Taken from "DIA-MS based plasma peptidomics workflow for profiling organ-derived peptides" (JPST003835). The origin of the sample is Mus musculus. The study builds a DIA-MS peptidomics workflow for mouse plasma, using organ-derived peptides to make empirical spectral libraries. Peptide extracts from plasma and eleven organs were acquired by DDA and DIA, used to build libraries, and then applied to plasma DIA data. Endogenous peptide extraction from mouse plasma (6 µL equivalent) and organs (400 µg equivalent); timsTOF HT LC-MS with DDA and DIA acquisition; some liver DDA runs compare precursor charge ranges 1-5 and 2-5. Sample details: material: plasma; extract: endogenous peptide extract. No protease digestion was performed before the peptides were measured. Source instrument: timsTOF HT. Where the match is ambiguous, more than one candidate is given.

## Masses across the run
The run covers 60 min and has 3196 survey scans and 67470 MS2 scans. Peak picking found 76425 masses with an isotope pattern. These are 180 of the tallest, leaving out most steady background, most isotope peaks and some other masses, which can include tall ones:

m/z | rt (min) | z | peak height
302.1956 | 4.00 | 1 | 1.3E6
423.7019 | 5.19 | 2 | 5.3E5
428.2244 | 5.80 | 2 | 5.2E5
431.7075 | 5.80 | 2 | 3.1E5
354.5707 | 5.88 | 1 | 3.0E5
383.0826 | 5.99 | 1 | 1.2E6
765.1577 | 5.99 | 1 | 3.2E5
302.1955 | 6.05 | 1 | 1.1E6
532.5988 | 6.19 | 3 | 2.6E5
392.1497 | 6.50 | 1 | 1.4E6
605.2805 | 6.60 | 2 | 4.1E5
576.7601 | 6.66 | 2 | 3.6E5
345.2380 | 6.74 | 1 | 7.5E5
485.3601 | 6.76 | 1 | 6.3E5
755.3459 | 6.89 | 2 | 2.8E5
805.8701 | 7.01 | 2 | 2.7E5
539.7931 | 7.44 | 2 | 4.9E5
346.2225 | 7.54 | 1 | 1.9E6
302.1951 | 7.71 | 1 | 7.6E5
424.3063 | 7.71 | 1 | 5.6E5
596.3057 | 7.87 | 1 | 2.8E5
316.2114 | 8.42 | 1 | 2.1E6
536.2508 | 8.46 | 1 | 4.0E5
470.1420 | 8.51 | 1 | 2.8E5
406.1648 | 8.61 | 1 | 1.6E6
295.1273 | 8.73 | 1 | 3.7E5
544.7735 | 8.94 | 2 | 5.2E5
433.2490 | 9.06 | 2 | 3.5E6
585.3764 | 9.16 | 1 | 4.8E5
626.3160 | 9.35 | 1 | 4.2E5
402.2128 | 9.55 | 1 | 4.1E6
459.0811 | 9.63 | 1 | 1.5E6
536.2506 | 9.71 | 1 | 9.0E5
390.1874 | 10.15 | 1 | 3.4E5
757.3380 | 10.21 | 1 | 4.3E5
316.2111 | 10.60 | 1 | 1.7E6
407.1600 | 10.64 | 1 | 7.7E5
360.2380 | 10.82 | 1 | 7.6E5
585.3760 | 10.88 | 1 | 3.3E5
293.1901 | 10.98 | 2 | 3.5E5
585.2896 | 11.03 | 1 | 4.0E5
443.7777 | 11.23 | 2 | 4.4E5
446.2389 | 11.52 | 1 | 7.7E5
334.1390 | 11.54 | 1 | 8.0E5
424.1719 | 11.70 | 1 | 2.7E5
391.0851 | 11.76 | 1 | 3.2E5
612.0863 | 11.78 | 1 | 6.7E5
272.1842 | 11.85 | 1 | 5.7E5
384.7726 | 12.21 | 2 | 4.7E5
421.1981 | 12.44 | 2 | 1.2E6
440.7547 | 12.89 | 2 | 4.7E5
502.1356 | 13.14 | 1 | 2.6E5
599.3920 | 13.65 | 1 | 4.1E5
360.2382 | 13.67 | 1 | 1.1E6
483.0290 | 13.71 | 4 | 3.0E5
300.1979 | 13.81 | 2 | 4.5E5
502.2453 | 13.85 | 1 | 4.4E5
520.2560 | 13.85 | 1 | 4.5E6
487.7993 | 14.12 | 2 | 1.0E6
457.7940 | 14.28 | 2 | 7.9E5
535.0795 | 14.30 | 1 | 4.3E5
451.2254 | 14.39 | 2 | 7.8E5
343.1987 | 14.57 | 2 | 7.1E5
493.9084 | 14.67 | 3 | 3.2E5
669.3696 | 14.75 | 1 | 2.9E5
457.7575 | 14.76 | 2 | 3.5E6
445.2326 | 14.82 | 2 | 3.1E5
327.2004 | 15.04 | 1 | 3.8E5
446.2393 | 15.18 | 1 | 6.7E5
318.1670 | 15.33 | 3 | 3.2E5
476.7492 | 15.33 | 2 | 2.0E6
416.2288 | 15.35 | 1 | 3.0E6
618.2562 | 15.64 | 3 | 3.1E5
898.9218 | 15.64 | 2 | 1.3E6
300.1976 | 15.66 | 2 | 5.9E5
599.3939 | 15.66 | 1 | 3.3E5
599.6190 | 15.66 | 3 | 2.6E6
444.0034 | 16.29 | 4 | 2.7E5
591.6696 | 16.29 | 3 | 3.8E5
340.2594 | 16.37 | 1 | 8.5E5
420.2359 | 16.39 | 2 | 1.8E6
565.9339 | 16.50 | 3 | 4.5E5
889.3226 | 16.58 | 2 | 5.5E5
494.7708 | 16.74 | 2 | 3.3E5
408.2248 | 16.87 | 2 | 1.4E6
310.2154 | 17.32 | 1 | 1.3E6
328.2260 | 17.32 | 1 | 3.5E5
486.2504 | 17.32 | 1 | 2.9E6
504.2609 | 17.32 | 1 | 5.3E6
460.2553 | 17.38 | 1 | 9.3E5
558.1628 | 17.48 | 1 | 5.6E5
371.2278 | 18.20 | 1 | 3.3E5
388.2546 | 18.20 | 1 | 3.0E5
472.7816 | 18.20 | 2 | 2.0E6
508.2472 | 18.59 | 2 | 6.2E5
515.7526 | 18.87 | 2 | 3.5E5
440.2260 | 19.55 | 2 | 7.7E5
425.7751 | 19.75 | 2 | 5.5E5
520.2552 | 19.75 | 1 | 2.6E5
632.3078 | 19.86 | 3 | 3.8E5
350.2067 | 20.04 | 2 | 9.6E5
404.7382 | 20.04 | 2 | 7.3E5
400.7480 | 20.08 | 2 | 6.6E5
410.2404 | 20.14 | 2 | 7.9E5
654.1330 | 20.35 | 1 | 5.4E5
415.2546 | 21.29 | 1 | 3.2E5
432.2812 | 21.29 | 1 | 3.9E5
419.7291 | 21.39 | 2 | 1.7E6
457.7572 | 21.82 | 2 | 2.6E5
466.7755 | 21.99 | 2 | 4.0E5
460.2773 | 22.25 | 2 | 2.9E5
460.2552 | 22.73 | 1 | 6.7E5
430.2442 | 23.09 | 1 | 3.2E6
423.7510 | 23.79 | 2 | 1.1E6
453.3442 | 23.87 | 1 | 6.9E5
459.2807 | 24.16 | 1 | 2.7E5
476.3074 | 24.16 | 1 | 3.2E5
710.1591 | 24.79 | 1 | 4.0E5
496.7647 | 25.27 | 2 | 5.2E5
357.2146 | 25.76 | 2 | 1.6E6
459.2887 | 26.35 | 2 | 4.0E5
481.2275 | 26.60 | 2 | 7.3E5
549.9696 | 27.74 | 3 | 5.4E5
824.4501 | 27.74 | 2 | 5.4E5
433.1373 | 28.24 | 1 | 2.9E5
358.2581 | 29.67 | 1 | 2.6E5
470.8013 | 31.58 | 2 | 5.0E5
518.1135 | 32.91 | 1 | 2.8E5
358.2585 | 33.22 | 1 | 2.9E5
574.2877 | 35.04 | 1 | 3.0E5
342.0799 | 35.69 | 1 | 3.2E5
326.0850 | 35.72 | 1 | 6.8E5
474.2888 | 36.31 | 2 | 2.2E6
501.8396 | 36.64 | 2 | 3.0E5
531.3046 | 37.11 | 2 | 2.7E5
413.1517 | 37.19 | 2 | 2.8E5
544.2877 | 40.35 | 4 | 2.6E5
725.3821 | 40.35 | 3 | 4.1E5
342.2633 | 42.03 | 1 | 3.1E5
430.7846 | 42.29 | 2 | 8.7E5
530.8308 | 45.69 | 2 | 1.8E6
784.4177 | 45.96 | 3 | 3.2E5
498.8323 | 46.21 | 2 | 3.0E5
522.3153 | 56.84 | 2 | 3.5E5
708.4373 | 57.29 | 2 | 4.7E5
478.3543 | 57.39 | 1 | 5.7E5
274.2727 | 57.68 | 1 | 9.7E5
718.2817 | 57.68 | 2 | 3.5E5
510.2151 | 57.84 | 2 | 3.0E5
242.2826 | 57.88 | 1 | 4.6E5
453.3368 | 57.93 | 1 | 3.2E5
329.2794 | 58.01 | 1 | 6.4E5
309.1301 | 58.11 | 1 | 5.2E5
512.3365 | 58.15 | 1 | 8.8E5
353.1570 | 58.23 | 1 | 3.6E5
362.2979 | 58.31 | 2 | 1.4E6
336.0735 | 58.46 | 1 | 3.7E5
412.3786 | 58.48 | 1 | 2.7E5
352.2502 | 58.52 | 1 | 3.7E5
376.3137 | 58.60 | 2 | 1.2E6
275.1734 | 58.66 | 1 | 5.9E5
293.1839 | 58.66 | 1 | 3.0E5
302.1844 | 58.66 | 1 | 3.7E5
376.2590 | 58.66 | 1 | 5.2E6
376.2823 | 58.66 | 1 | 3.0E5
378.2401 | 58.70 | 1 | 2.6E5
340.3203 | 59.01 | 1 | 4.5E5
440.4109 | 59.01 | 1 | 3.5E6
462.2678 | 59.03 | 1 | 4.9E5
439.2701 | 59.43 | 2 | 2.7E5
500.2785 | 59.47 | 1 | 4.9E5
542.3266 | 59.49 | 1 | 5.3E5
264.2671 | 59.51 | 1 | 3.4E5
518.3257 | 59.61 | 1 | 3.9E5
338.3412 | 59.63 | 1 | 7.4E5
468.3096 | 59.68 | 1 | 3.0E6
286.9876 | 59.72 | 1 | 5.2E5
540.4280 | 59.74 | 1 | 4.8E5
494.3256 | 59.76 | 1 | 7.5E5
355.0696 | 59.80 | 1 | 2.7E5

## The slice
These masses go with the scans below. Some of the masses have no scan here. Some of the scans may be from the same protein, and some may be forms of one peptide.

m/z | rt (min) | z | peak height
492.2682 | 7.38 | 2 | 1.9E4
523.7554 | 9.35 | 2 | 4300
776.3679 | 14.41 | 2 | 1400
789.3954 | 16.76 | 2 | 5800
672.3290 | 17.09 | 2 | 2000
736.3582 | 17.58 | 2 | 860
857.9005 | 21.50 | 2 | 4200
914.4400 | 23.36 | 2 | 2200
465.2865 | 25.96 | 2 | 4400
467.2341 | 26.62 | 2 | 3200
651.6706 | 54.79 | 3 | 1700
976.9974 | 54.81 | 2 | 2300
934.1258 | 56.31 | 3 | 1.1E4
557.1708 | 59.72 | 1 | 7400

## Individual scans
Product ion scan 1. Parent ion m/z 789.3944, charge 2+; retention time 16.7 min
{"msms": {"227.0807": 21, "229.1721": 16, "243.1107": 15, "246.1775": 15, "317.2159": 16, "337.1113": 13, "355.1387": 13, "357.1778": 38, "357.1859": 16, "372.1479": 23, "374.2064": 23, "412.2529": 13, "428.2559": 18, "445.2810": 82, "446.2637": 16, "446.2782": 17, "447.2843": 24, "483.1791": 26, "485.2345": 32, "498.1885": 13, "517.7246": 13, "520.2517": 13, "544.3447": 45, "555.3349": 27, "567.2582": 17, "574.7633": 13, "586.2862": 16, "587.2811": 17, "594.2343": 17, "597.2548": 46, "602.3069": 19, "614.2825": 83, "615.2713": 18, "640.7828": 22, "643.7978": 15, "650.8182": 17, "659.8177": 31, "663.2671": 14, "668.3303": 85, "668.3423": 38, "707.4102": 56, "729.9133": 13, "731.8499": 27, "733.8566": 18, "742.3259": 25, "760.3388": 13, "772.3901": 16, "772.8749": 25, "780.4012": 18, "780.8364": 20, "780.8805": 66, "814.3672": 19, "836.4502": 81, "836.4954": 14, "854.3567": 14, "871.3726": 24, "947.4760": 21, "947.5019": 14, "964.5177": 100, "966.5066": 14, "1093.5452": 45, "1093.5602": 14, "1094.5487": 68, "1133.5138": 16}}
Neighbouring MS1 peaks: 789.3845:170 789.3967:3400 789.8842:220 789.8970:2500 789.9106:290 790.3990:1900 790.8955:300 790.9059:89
Candidate: LENQEQEYVQAVK (0.99)
Source protein: Annexin A1 (Anxa1, P10107)
Fragment ions: 964.52 y8; 668.33 y11++; 614.28 b5; 445.28 y4; 836.45 y7; 780.88 p-NH3++; 707.41 y6; 597.25 b5-NH3; 544.34 y5; 1093.55 y9; 357.18 b3; 485.23 b4; 659.82 y11-NH3++; 742.33 b6; 871.37 b7; 372.15 internal ENQ; 947.48 y8-NH3; 602.31 y10-H2O++; 780.40 p-H2O++; 428.26 y4-NH3; 317.22 y3; 586.29 a5; 1133.51 b9; 243.11 internal NQ; 246.18 y2; 854.36 b7-NH3

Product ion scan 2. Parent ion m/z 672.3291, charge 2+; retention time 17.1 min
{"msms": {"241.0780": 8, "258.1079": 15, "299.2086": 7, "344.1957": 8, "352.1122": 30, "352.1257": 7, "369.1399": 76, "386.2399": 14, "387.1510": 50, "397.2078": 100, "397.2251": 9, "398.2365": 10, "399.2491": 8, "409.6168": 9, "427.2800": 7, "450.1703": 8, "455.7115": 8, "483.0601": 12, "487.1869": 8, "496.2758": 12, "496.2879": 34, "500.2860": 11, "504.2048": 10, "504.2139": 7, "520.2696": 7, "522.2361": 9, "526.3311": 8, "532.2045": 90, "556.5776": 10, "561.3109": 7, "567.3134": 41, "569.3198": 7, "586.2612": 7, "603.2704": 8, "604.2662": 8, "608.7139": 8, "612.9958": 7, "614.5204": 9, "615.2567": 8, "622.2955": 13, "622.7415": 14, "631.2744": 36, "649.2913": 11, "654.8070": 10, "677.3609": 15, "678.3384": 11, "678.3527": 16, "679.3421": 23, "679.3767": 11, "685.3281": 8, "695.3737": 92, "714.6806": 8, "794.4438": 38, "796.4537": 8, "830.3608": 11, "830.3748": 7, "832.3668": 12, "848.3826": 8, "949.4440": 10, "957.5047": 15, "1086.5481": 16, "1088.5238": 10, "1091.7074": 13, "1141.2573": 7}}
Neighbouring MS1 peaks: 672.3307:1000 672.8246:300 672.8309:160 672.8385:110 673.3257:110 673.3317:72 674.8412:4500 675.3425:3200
Candidate: EQEYVQAVKSY (0.99)
Source protein: Annexin A1 (Anxa1, P10107)
Fragment ions: 397.21 y3; 695.37 y6; 532.20 b4-H2O; 369.14 b3-H2O; 387.15 b3; 567.31 y5; 794.44 y7; 631.27 b5-H2O; 678.35 y6-NH3; 1086.55 y9; 677.36 y6-H2O; 957.50 y8; 258.11 b2; 386.24 internal AVKS; 496.28 y4; 649.29 b5; 848.38 b7; 299.21 internal AVK; 830.37 b7-H2O

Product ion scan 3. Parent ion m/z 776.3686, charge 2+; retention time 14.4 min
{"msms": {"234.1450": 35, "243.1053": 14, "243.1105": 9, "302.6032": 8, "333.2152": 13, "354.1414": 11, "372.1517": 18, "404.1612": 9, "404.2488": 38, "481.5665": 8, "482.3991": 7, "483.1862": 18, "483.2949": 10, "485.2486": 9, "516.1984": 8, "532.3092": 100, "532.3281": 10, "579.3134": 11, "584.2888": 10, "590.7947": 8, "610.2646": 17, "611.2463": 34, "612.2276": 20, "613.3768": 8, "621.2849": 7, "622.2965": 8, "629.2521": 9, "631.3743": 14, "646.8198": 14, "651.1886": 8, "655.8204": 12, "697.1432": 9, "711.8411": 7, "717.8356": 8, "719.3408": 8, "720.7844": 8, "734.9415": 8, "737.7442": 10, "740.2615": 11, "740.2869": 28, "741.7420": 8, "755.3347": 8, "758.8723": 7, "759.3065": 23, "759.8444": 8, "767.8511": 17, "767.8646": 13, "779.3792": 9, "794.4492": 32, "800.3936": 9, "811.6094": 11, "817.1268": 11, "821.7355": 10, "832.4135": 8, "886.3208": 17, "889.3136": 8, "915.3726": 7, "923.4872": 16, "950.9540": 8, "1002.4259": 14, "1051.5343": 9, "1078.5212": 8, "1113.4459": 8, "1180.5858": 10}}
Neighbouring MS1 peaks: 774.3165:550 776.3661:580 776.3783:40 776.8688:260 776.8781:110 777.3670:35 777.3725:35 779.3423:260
Candidate: ENQEQEYVQAVKS (0.99)
Source protein: Annexin A1 (Anxa1, P10107)
Fragment ions: 532.31 y5; 404.25 y4; 234.15 y2; 611.25 b5-H2O; 794.45 y7; 740.29 b6-H2O; 612.23 b5-NH3; 483.19 b4-H2O; 372.15 b3; 767.85 p-NH3++; 923.49 y8; 631.37 y6; 1002.43 b8-H2O; 333.22 y3; 354.14 b3-H2O; 1180.59 y10; 243.11 internal NQ; 629.25 b5; 1051.53 y9; 590.79 y10++; 613.38 y6-H2O; 711.84 y12++

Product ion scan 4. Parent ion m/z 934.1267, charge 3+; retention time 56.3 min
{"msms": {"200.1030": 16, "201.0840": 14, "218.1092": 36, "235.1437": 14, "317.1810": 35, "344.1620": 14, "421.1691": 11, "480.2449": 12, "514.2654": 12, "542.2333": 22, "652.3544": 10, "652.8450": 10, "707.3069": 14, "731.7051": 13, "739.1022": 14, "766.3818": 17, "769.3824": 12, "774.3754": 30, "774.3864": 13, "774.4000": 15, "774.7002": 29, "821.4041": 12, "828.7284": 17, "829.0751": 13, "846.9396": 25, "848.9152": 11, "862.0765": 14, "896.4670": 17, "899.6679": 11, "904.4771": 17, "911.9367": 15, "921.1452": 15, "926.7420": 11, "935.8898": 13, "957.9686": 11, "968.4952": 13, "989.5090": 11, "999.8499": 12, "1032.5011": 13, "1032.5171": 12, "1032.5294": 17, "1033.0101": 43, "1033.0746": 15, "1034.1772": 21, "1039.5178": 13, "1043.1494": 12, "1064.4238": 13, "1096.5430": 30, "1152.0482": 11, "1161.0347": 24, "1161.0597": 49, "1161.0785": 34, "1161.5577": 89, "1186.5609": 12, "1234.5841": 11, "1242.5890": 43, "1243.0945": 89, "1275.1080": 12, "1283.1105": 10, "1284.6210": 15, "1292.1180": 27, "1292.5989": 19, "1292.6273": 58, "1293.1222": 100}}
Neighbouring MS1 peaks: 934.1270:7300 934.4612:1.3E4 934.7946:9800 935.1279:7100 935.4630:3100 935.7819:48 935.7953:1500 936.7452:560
Candidate: [Acetyl]-AMVSEFLKQARFLENQEQEYVQA (0.90)
Source protein: Annexin A1 (Anxa1, P10107)
Fragment ions: 1293.12 b21++ M+2; 1243.09 b20++ M+1; 1161.56 b19++ M+1; 1292.63 b21++ M+1; 1161.06 b19++; 1242.59 b20++; 218.11 y2; 317.18 y3; 1096.54 b18++; 1292.12 b21++; 846.94 b14++; 542.23 b5-H2O; 200.10 y2-H2O; 201.08 y2-NH3; 344.16 b3; 707.31 b6; 480.24 y4; 1032.52 b17++; 1152.05 b19-H2O++; 421.17 internal QEY; 1283.11 b21-H2O++; 652.35 b11++

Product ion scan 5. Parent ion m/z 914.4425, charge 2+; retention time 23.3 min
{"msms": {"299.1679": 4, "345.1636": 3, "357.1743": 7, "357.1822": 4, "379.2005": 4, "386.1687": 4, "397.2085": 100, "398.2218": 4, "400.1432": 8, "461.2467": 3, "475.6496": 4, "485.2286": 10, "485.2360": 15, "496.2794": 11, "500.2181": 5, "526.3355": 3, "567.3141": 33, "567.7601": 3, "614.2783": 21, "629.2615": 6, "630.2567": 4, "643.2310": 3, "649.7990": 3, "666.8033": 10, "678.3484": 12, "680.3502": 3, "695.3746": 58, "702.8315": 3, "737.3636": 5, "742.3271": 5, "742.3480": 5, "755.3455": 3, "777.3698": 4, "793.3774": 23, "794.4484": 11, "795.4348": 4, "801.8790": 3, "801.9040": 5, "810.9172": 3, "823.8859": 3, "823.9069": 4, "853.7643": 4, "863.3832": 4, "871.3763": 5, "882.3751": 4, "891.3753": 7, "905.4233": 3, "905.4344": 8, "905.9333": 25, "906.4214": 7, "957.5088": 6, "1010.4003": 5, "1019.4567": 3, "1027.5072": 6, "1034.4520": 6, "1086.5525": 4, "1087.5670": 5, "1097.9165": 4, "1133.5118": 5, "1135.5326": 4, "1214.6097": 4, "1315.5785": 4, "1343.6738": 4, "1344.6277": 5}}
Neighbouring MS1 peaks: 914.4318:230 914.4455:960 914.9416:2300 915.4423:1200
Compared with scan 1, the neutral mass is about 250.10 Da heavier. Recurring here: that scan's b3, b4, b5, b6, b7 and b9. Shifted by that mass: scan 1's y2 to 496.28 (y4 here), y3 to 567.31 (y5 here), y4 to 695.37 (y6 here), y5 to 794.45 (y7 here), y6 to 957.51 (y8 here).
Candidate: LENQEQEYVQAVKSY (0.99)
Source protein: Annexin A1 (Anxa1, P10107)
Fragment ions: 397.21 y3; 695.37 y6; 567.31 y5; 905.93 p-NH3++; 793.38 y13++; 614.28 b5; 485.24 b4; 678.35 y6-NH3; 794.45 y7; 496.28 y4; 905.43 p-H2O++; 357.17 b3; 957.51 y8; 1034.45 b8; 1133.51 b9; 871.38 b7; 742.33 b6; 1086.55 y9; 823.91 b14++; 386.17 internal QEQ; 1214.61 y10; 379.20 y3-H2O; 1315.58 b11-NH3; 1343.67 y11

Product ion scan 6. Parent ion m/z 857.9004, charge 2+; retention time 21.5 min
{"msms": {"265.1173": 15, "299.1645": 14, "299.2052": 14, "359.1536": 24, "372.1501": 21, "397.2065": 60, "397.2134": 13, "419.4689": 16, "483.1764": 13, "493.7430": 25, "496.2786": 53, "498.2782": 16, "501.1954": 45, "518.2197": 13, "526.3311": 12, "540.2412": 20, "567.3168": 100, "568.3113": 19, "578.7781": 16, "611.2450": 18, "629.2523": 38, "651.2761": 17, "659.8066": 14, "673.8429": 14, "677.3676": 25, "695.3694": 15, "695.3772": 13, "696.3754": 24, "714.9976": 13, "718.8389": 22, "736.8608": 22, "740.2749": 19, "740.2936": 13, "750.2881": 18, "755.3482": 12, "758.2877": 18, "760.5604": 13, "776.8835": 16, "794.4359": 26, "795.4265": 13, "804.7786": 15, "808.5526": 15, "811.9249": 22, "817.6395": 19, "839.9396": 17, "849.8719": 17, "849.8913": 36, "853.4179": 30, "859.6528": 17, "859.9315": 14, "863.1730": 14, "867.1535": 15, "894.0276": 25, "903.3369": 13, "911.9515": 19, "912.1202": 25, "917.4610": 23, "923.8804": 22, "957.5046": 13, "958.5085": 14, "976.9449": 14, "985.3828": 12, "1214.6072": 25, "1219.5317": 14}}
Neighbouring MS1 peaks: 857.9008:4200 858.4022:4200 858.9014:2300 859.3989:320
Relative to scan 5, the neutral mass is about 113.08 Da lighter. The peaks in common include scan 5's y3, y4, y5, y6, y7, y8 and y10. Shifted by that mass: scan 5's b4 to 372.15 (b3 here), b5 to 501.20 (b4 here), b6 to 629.25 (b5 here), b7 to 758.29 (b6 here).
Candidate: ENQEQEYVQAVKSY (0.99)
Source protein: Annexin A1 (Anxa1, P10107)
Fragment ions: 567.32 y5; 397.21 y3; 496.28 y4; 501.20 b4; 629.25 b5; 794.44 y7; 1214.61 y10; 677.37 y6-H2O; 372.15 b3; 611.25 b5-H2O; 758.29 b6; 695.37 y6; 958.51 y8 M+1; 1219.53 b10; 299.21 internal AVK; 957.50 y8; 483.18 b4-H2O; 740.29 b6-H2O; 903.34 b7-H2O

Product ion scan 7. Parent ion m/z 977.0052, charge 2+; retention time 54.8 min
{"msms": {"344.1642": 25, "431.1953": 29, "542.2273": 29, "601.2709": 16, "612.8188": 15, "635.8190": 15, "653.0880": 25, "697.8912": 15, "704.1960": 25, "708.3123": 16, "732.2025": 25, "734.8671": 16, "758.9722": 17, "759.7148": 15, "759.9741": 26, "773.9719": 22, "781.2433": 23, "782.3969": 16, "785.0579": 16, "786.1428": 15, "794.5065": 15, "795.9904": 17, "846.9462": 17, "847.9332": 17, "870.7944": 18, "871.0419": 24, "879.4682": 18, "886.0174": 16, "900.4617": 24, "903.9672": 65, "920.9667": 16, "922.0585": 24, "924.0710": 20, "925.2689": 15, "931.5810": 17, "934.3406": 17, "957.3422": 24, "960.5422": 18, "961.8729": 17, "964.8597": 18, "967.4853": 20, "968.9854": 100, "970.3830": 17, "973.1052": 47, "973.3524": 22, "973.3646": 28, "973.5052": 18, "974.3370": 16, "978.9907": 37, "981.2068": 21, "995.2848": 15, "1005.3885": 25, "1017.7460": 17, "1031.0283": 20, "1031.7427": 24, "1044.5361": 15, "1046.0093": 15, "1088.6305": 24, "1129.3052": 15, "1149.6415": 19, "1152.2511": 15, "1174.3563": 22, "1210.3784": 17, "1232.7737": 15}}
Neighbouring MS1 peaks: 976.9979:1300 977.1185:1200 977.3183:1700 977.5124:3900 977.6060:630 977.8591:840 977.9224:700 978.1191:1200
Candidate: [Acetyl]-AMVSEFLKQARFLENQ (0.90)
Source protein: Annexin A1 (Anxa1, P10107)
Fragment ions: 903.97 b15++; 542.23 b5-H2O; 431.20 b4; 344.16 b3; 846.95 b14++

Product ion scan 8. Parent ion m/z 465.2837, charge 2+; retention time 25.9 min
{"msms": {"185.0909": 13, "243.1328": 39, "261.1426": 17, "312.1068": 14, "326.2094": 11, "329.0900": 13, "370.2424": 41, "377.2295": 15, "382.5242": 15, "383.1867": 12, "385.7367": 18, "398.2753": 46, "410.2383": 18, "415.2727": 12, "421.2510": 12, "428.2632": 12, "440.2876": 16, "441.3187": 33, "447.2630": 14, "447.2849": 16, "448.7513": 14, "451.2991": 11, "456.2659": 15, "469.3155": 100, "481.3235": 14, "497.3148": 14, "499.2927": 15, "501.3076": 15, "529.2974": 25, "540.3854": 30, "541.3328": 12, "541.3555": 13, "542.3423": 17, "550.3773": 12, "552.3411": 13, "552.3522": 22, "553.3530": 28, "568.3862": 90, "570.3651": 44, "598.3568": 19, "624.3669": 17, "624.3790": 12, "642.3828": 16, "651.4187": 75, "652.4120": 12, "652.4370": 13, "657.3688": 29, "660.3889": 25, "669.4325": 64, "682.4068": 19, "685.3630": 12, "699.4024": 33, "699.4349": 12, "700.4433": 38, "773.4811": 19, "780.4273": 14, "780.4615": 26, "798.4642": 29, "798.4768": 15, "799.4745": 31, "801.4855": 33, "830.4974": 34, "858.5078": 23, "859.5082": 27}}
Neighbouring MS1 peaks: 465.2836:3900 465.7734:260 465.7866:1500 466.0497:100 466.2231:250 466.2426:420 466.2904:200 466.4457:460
Candidate: VGLKAVTEI (0.90)
Source protein: Carbonic anhydrase-related protein (Ca8, P28651)
Fragment ions: 469.32 b5; 568.39 b6; 651.42 b7-H2O; 669.43 b7; 398.28 b4; 243.13 y2-H2O; 830.50 y8; 441.32 a5; 540.39 a6; 780.46 b8-H2O; 660.39 y6; 773.48 y7; 261.14 y2; 642.38 y6-H2O; 798.48 b8; 550.38 b6-H2O; 652.41 b7-NH3; 326.21 b7-H2O++; 451.30 b5-H2O

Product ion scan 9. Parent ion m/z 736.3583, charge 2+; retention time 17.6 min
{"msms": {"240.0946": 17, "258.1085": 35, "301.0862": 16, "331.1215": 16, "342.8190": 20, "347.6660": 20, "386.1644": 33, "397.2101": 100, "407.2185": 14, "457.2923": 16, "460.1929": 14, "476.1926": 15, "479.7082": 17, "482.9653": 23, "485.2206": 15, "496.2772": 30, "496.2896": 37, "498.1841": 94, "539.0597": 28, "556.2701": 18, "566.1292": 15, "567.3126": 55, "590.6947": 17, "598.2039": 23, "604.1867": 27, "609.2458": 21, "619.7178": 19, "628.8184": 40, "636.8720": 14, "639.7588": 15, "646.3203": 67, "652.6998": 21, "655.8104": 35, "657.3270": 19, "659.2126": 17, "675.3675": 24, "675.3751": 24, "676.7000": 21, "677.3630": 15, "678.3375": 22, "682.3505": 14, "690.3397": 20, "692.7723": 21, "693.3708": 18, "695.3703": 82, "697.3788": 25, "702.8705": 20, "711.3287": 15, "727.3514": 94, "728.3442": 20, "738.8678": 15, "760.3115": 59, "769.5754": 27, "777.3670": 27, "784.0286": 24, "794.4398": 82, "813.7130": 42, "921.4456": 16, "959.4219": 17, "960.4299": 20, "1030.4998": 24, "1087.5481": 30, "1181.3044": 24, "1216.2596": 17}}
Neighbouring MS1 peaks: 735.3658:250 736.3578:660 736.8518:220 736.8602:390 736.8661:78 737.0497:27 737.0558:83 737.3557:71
Compared with scan 2, the neutral mass is about 128.06 Da heavier. Shared peaks include scan 2's y3, y4, y5, y6 and y7. Shifted by that mass: scan 2's b2 to 386.16 (b3 here).
Candidate: QEQEYVQAVKSY (0.99)
Source protein: Annexin A1 (Anxa1, P10107)
Fragment ions: 397.21 y3; 498.18 b4-NH3; 727.35 p-H2O++; 695.37 y6; 794.44 y7; 760.31 b6-NH3; 567.31 y5; 258.11 b2; 386.16 b3; 496.28 y4; 678.34 y6-NH3; 240.09 b2-H2O; 677.36 y6-H2O

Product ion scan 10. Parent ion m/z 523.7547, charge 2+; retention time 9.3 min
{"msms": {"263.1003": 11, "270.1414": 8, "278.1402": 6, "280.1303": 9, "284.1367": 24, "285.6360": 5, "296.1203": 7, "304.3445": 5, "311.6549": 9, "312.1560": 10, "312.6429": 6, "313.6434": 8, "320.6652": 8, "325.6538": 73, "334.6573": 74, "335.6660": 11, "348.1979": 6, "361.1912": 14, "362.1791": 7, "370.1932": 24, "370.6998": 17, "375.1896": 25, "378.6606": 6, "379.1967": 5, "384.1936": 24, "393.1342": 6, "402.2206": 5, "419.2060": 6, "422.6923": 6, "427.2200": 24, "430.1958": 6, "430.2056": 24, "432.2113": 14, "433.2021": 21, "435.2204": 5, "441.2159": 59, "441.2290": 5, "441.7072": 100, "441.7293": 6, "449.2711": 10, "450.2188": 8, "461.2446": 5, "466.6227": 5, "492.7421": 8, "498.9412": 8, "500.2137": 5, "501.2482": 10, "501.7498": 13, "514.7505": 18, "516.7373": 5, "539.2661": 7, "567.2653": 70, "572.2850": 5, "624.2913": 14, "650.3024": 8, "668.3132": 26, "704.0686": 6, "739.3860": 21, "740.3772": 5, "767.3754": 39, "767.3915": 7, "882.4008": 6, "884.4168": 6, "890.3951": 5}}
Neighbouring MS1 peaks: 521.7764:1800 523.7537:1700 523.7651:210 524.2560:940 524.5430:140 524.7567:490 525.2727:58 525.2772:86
Candidate: RGSEHTVNF (0.99)
Source protein: Carbonic anhydrase-related protein (Ca8, P28651)
Fragment ions: 334.66 b6++; 325.65 b6-H2O++; 567.27 b5; 441.22 b8++; 767.38 b7; 668.31 b6; 375.19 b7-H2O++; 284.14 b5++; 430.21 b4; 384.19 b7++; 739.39 a7; 514.75 p-H2O++; 432.21 b8-H2O++; 263.10 y2-NH3; 280.13 y2; 650.30 b6-H2O; 539.27 a5; 379.20 y3; 890.40 y8

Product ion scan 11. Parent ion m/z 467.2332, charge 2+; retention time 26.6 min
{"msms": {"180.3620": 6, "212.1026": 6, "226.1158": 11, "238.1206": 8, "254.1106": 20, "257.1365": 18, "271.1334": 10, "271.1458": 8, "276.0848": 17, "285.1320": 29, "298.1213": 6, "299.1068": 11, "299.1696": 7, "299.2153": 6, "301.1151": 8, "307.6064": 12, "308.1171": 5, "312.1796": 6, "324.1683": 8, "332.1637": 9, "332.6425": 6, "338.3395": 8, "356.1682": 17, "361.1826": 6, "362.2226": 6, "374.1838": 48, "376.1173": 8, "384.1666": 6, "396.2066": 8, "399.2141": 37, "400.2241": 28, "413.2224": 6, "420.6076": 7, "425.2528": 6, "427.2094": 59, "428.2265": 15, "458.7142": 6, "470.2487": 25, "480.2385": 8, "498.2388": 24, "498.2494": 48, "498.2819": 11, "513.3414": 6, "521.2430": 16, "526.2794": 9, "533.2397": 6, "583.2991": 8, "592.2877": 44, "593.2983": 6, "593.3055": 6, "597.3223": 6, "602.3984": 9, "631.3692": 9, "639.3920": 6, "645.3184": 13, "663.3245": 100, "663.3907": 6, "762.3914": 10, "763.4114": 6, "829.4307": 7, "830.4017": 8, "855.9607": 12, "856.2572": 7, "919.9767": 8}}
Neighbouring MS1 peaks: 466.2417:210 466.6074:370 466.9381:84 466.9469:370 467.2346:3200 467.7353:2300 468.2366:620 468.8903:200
Candidate: NGVAAFHAF (0.99)
Source protein: Regulator of G-protein signaling 16 (Rgs16, P97428)
Fragment ions: 663.32 y6; 427.21 internal AAFH; 374.18 y3; 592.29 y5; 254.11 b3-NH3; 521.24 y4; 762.39 y7; 332.16 y6++; 324.17 b4-H2O; 299.17 internal GVAA; 458.71 p-NH3++; 413.22 b5

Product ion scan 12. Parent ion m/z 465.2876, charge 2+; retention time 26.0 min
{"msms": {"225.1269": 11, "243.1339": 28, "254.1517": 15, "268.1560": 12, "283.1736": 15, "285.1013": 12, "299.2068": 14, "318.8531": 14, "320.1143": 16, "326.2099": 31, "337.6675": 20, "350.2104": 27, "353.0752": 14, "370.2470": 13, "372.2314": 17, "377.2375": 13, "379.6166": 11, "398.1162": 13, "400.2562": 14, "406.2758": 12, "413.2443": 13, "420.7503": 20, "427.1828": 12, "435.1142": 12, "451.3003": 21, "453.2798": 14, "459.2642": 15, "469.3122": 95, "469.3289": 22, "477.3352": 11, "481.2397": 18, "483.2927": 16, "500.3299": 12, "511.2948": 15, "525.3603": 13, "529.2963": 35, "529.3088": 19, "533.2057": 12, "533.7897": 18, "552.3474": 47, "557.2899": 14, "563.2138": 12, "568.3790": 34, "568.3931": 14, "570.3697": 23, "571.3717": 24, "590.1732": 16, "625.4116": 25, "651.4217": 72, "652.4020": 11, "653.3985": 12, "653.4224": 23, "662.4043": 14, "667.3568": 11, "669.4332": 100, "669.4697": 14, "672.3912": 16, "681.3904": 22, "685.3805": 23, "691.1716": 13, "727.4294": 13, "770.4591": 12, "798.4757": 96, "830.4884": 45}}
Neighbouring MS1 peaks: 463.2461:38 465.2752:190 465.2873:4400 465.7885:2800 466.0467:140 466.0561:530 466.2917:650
Same precursor as scan 8 and at about the same time. Shared peaks include scan 8's b5, b6, b7, b8 and y8.
Candidate: VGLKAVTEI (0.98)
Source protein: Carbonic anhydrase-related protein (Ca8, P28651)
Fragment ions: 669.43 b7; 798.48 b8; 469.31 b5; 651.42 b7-H2O; 830.49 y8; 568.38 b6; 326.21 b7-H2O++; 243.13 y2-H2O; 451.30 b5-H2O; 299.21 internal GLK; 400.26 internal KAVT; 370.25 internal GLKA; 652.40 b7-NH3

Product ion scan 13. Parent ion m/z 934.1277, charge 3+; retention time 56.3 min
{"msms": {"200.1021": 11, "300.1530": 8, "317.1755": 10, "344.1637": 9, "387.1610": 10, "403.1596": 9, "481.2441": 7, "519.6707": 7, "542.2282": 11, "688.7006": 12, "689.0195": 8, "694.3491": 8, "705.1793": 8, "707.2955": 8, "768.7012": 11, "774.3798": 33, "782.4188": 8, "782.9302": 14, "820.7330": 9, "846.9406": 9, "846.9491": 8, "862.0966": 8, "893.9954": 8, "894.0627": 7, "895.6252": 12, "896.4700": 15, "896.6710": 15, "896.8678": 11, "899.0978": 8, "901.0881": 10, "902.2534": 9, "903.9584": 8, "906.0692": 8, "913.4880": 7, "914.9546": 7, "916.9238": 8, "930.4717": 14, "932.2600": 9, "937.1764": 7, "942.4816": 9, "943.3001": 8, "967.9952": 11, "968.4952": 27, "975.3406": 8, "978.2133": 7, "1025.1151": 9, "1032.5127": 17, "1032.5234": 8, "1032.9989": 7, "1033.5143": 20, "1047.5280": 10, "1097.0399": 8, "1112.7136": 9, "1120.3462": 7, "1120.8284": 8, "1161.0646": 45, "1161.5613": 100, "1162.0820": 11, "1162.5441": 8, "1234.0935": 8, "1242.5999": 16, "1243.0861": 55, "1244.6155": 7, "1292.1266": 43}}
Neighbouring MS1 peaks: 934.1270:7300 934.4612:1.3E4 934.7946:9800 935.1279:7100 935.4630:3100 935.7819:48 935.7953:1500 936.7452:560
The same precursor as scan 4 and at about the same time. Shared peaks include that scan's b3, b14++, b17++, b19++, b20++ and b21++.
Candidate: [Acetyl]-AMVSEFLKQARFLENQEQEYVQA (0.90)
Source protein: Annexin A1 (Anxa1, P10107)
Fragment ions: 1161.56 b19++ M+1; 1161.06 b19++; 1292.13 b21++; 1032.51 b17++; 1242.60 b20++; 930.47 b8-H2O; 200.10 y2-H2O; 542.23 b5-H2O; 968.00 b16++; 1047.53 y17++; 846.94 b14++; 344.16 b3; 300.15 y3-NH3; 903.96 b15++; 1234.09 b20-NH3++; 782.42 b13++

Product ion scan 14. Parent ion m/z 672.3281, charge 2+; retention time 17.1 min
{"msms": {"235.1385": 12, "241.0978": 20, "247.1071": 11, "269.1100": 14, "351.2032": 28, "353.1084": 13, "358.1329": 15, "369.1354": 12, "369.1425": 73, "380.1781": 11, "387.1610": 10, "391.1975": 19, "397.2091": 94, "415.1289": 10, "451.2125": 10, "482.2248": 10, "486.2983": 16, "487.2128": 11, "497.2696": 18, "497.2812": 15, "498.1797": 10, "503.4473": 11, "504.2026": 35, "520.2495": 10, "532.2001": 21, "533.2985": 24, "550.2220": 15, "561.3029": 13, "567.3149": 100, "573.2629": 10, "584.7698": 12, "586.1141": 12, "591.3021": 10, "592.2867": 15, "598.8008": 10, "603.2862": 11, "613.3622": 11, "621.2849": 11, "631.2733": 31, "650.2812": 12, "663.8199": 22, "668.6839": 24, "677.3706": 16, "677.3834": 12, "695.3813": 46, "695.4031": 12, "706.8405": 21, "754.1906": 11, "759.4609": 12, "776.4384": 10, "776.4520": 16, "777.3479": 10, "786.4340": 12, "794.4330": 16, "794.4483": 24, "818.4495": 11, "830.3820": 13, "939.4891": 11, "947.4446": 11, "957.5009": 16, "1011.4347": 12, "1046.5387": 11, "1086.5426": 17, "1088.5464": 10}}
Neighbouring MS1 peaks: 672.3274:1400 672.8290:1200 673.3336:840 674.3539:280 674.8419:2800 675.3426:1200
The same precursor as scan 2 and at about the same time. Shared peaks include scan 2's y3, y5, y6, y7, y8 and y9.
Candidate: EQEYVQAVKSY (0.99)
Source protein: Annexin A1 (Anxa1, P10107)
Fragment ions: 567.31 y5; 397.21 y3; 369.14 b3-H2O; 695.38 y6; 631.27 b5-H2O; 794.45 y7; 663.82 p-NH3++; 532.20 b4-H2O; 391.20 internal YVQ; 1086.54 y9; 957.50 y8; 677.37 y6-H2O; 550.22 b4; 269.11 y2; 830.38 b7-H2O; 380.18 y3-NH3; 947.44 b8; 939.49 y8-H2O; 777.35 b6; 598.80 y10-H2O++; 776.44 y7-H2O

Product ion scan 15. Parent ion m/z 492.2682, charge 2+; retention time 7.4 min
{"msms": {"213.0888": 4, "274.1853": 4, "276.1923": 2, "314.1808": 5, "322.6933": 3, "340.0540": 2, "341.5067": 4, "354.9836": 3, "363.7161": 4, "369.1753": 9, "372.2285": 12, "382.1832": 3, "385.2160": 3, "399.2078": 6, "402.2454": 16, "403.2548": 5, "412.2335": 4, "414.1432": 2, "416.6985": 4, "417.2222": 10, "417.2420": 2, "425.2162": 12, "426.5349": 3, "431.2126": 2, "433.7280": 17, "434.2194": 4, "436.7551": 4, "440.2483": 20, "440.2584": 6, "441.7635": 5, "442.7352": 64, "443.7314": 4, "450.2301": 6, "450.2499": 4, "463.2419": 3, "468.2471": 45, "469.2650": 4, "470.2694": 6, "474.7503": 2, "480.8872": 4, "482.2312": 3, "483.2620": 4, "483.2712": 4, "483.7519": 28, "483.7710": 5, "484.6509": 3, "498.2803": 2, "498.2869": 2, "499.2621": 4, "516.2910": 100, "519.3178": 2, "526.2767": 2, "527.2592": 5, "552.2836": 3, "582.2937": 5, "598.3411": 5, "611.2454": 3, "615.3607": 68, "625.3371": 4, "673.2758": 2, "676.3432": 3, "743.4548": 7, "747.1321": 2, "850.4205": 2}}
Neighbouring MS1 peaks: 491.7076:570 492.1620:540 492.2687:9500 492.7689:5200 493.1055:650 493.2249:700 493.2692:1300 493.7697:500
Candidate: [Gln->pyro-Glu]-QEKVNQRV (0.99)
Source protein: Complement component C8 alpha chain (C8a, Q8K182)
Fragment ions: 516.29 y4; 615.36 y5; 468.25 b4; 483.75 p-NH3++; 440.25 a4; 433.73 b7++; 402.25 y3; 425.22 b7-NH3++; 372.23 y6++; 369.18 b3; 743.45 y6; 450.23 b4-H2O; 598.34 y5-NH3; 582.29 b5; 499.26 y4-NH3; 274.19 y2; 483.26 p-H2O++; 436.76 y7++; 363.72 y6-NH3++; 213.09 a2; 385.22 y3-NH3; 498.28 y4-H2O

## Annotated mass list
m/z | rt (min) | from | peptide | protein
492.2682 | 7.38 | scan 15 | [Gln->pyro-Glu]-QEKVNQRV | C8a
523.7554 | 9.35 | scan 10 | RGSEHTVNF | Ca8
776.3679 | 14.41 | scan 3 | ENQEQEYVQAVKS | Anxa1
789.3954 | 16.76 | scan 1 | LENQEQEYVQAVK | Anxa1
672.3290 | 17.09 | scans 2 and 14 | EQEYVQAVKSY | Anxa1
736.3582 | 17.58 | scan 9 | QEQEYVQAVKSY | Anxa1
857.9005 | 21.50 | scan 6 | ENQEQEYVQAVKSY | Anxa1
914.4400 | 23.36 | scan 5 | LENQEQEYVQAVKSY | Anxa1
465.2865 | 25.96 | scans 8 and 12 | VGLKAVTEI | Ca8
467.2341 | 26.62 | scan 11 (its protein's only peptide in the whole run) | NGVAAFHAF | Rgs16 (rests on one peptide)
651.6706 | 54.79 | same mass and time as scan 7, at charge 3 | [Acetyl]-AMVSEFLKQARFLENQ | Anxa1
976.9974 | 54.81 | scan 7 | [Acetyl]-AMVSEFLKQARFLENQ | Anxa1
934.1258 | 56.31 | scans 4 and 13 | [Acetyl]-AMVSEFLKQARFLENQEQEYVQA | Anxa1
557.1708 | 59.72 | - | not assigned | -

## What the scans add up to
- Scans 1, 2, 3, 4, 5, 6, 7, 9, 13 and 14: 8 peptides of Annexin A1 (Anxa1, P10107). These scans cover residues 2-28 of its 346 residues.
- Scans 8, 10 and 12: 2 peptides of Carbonic anhydrase-related protein (Ca8, P28651). These scans cover residues 126-134 and 178-186 of its 291 residues.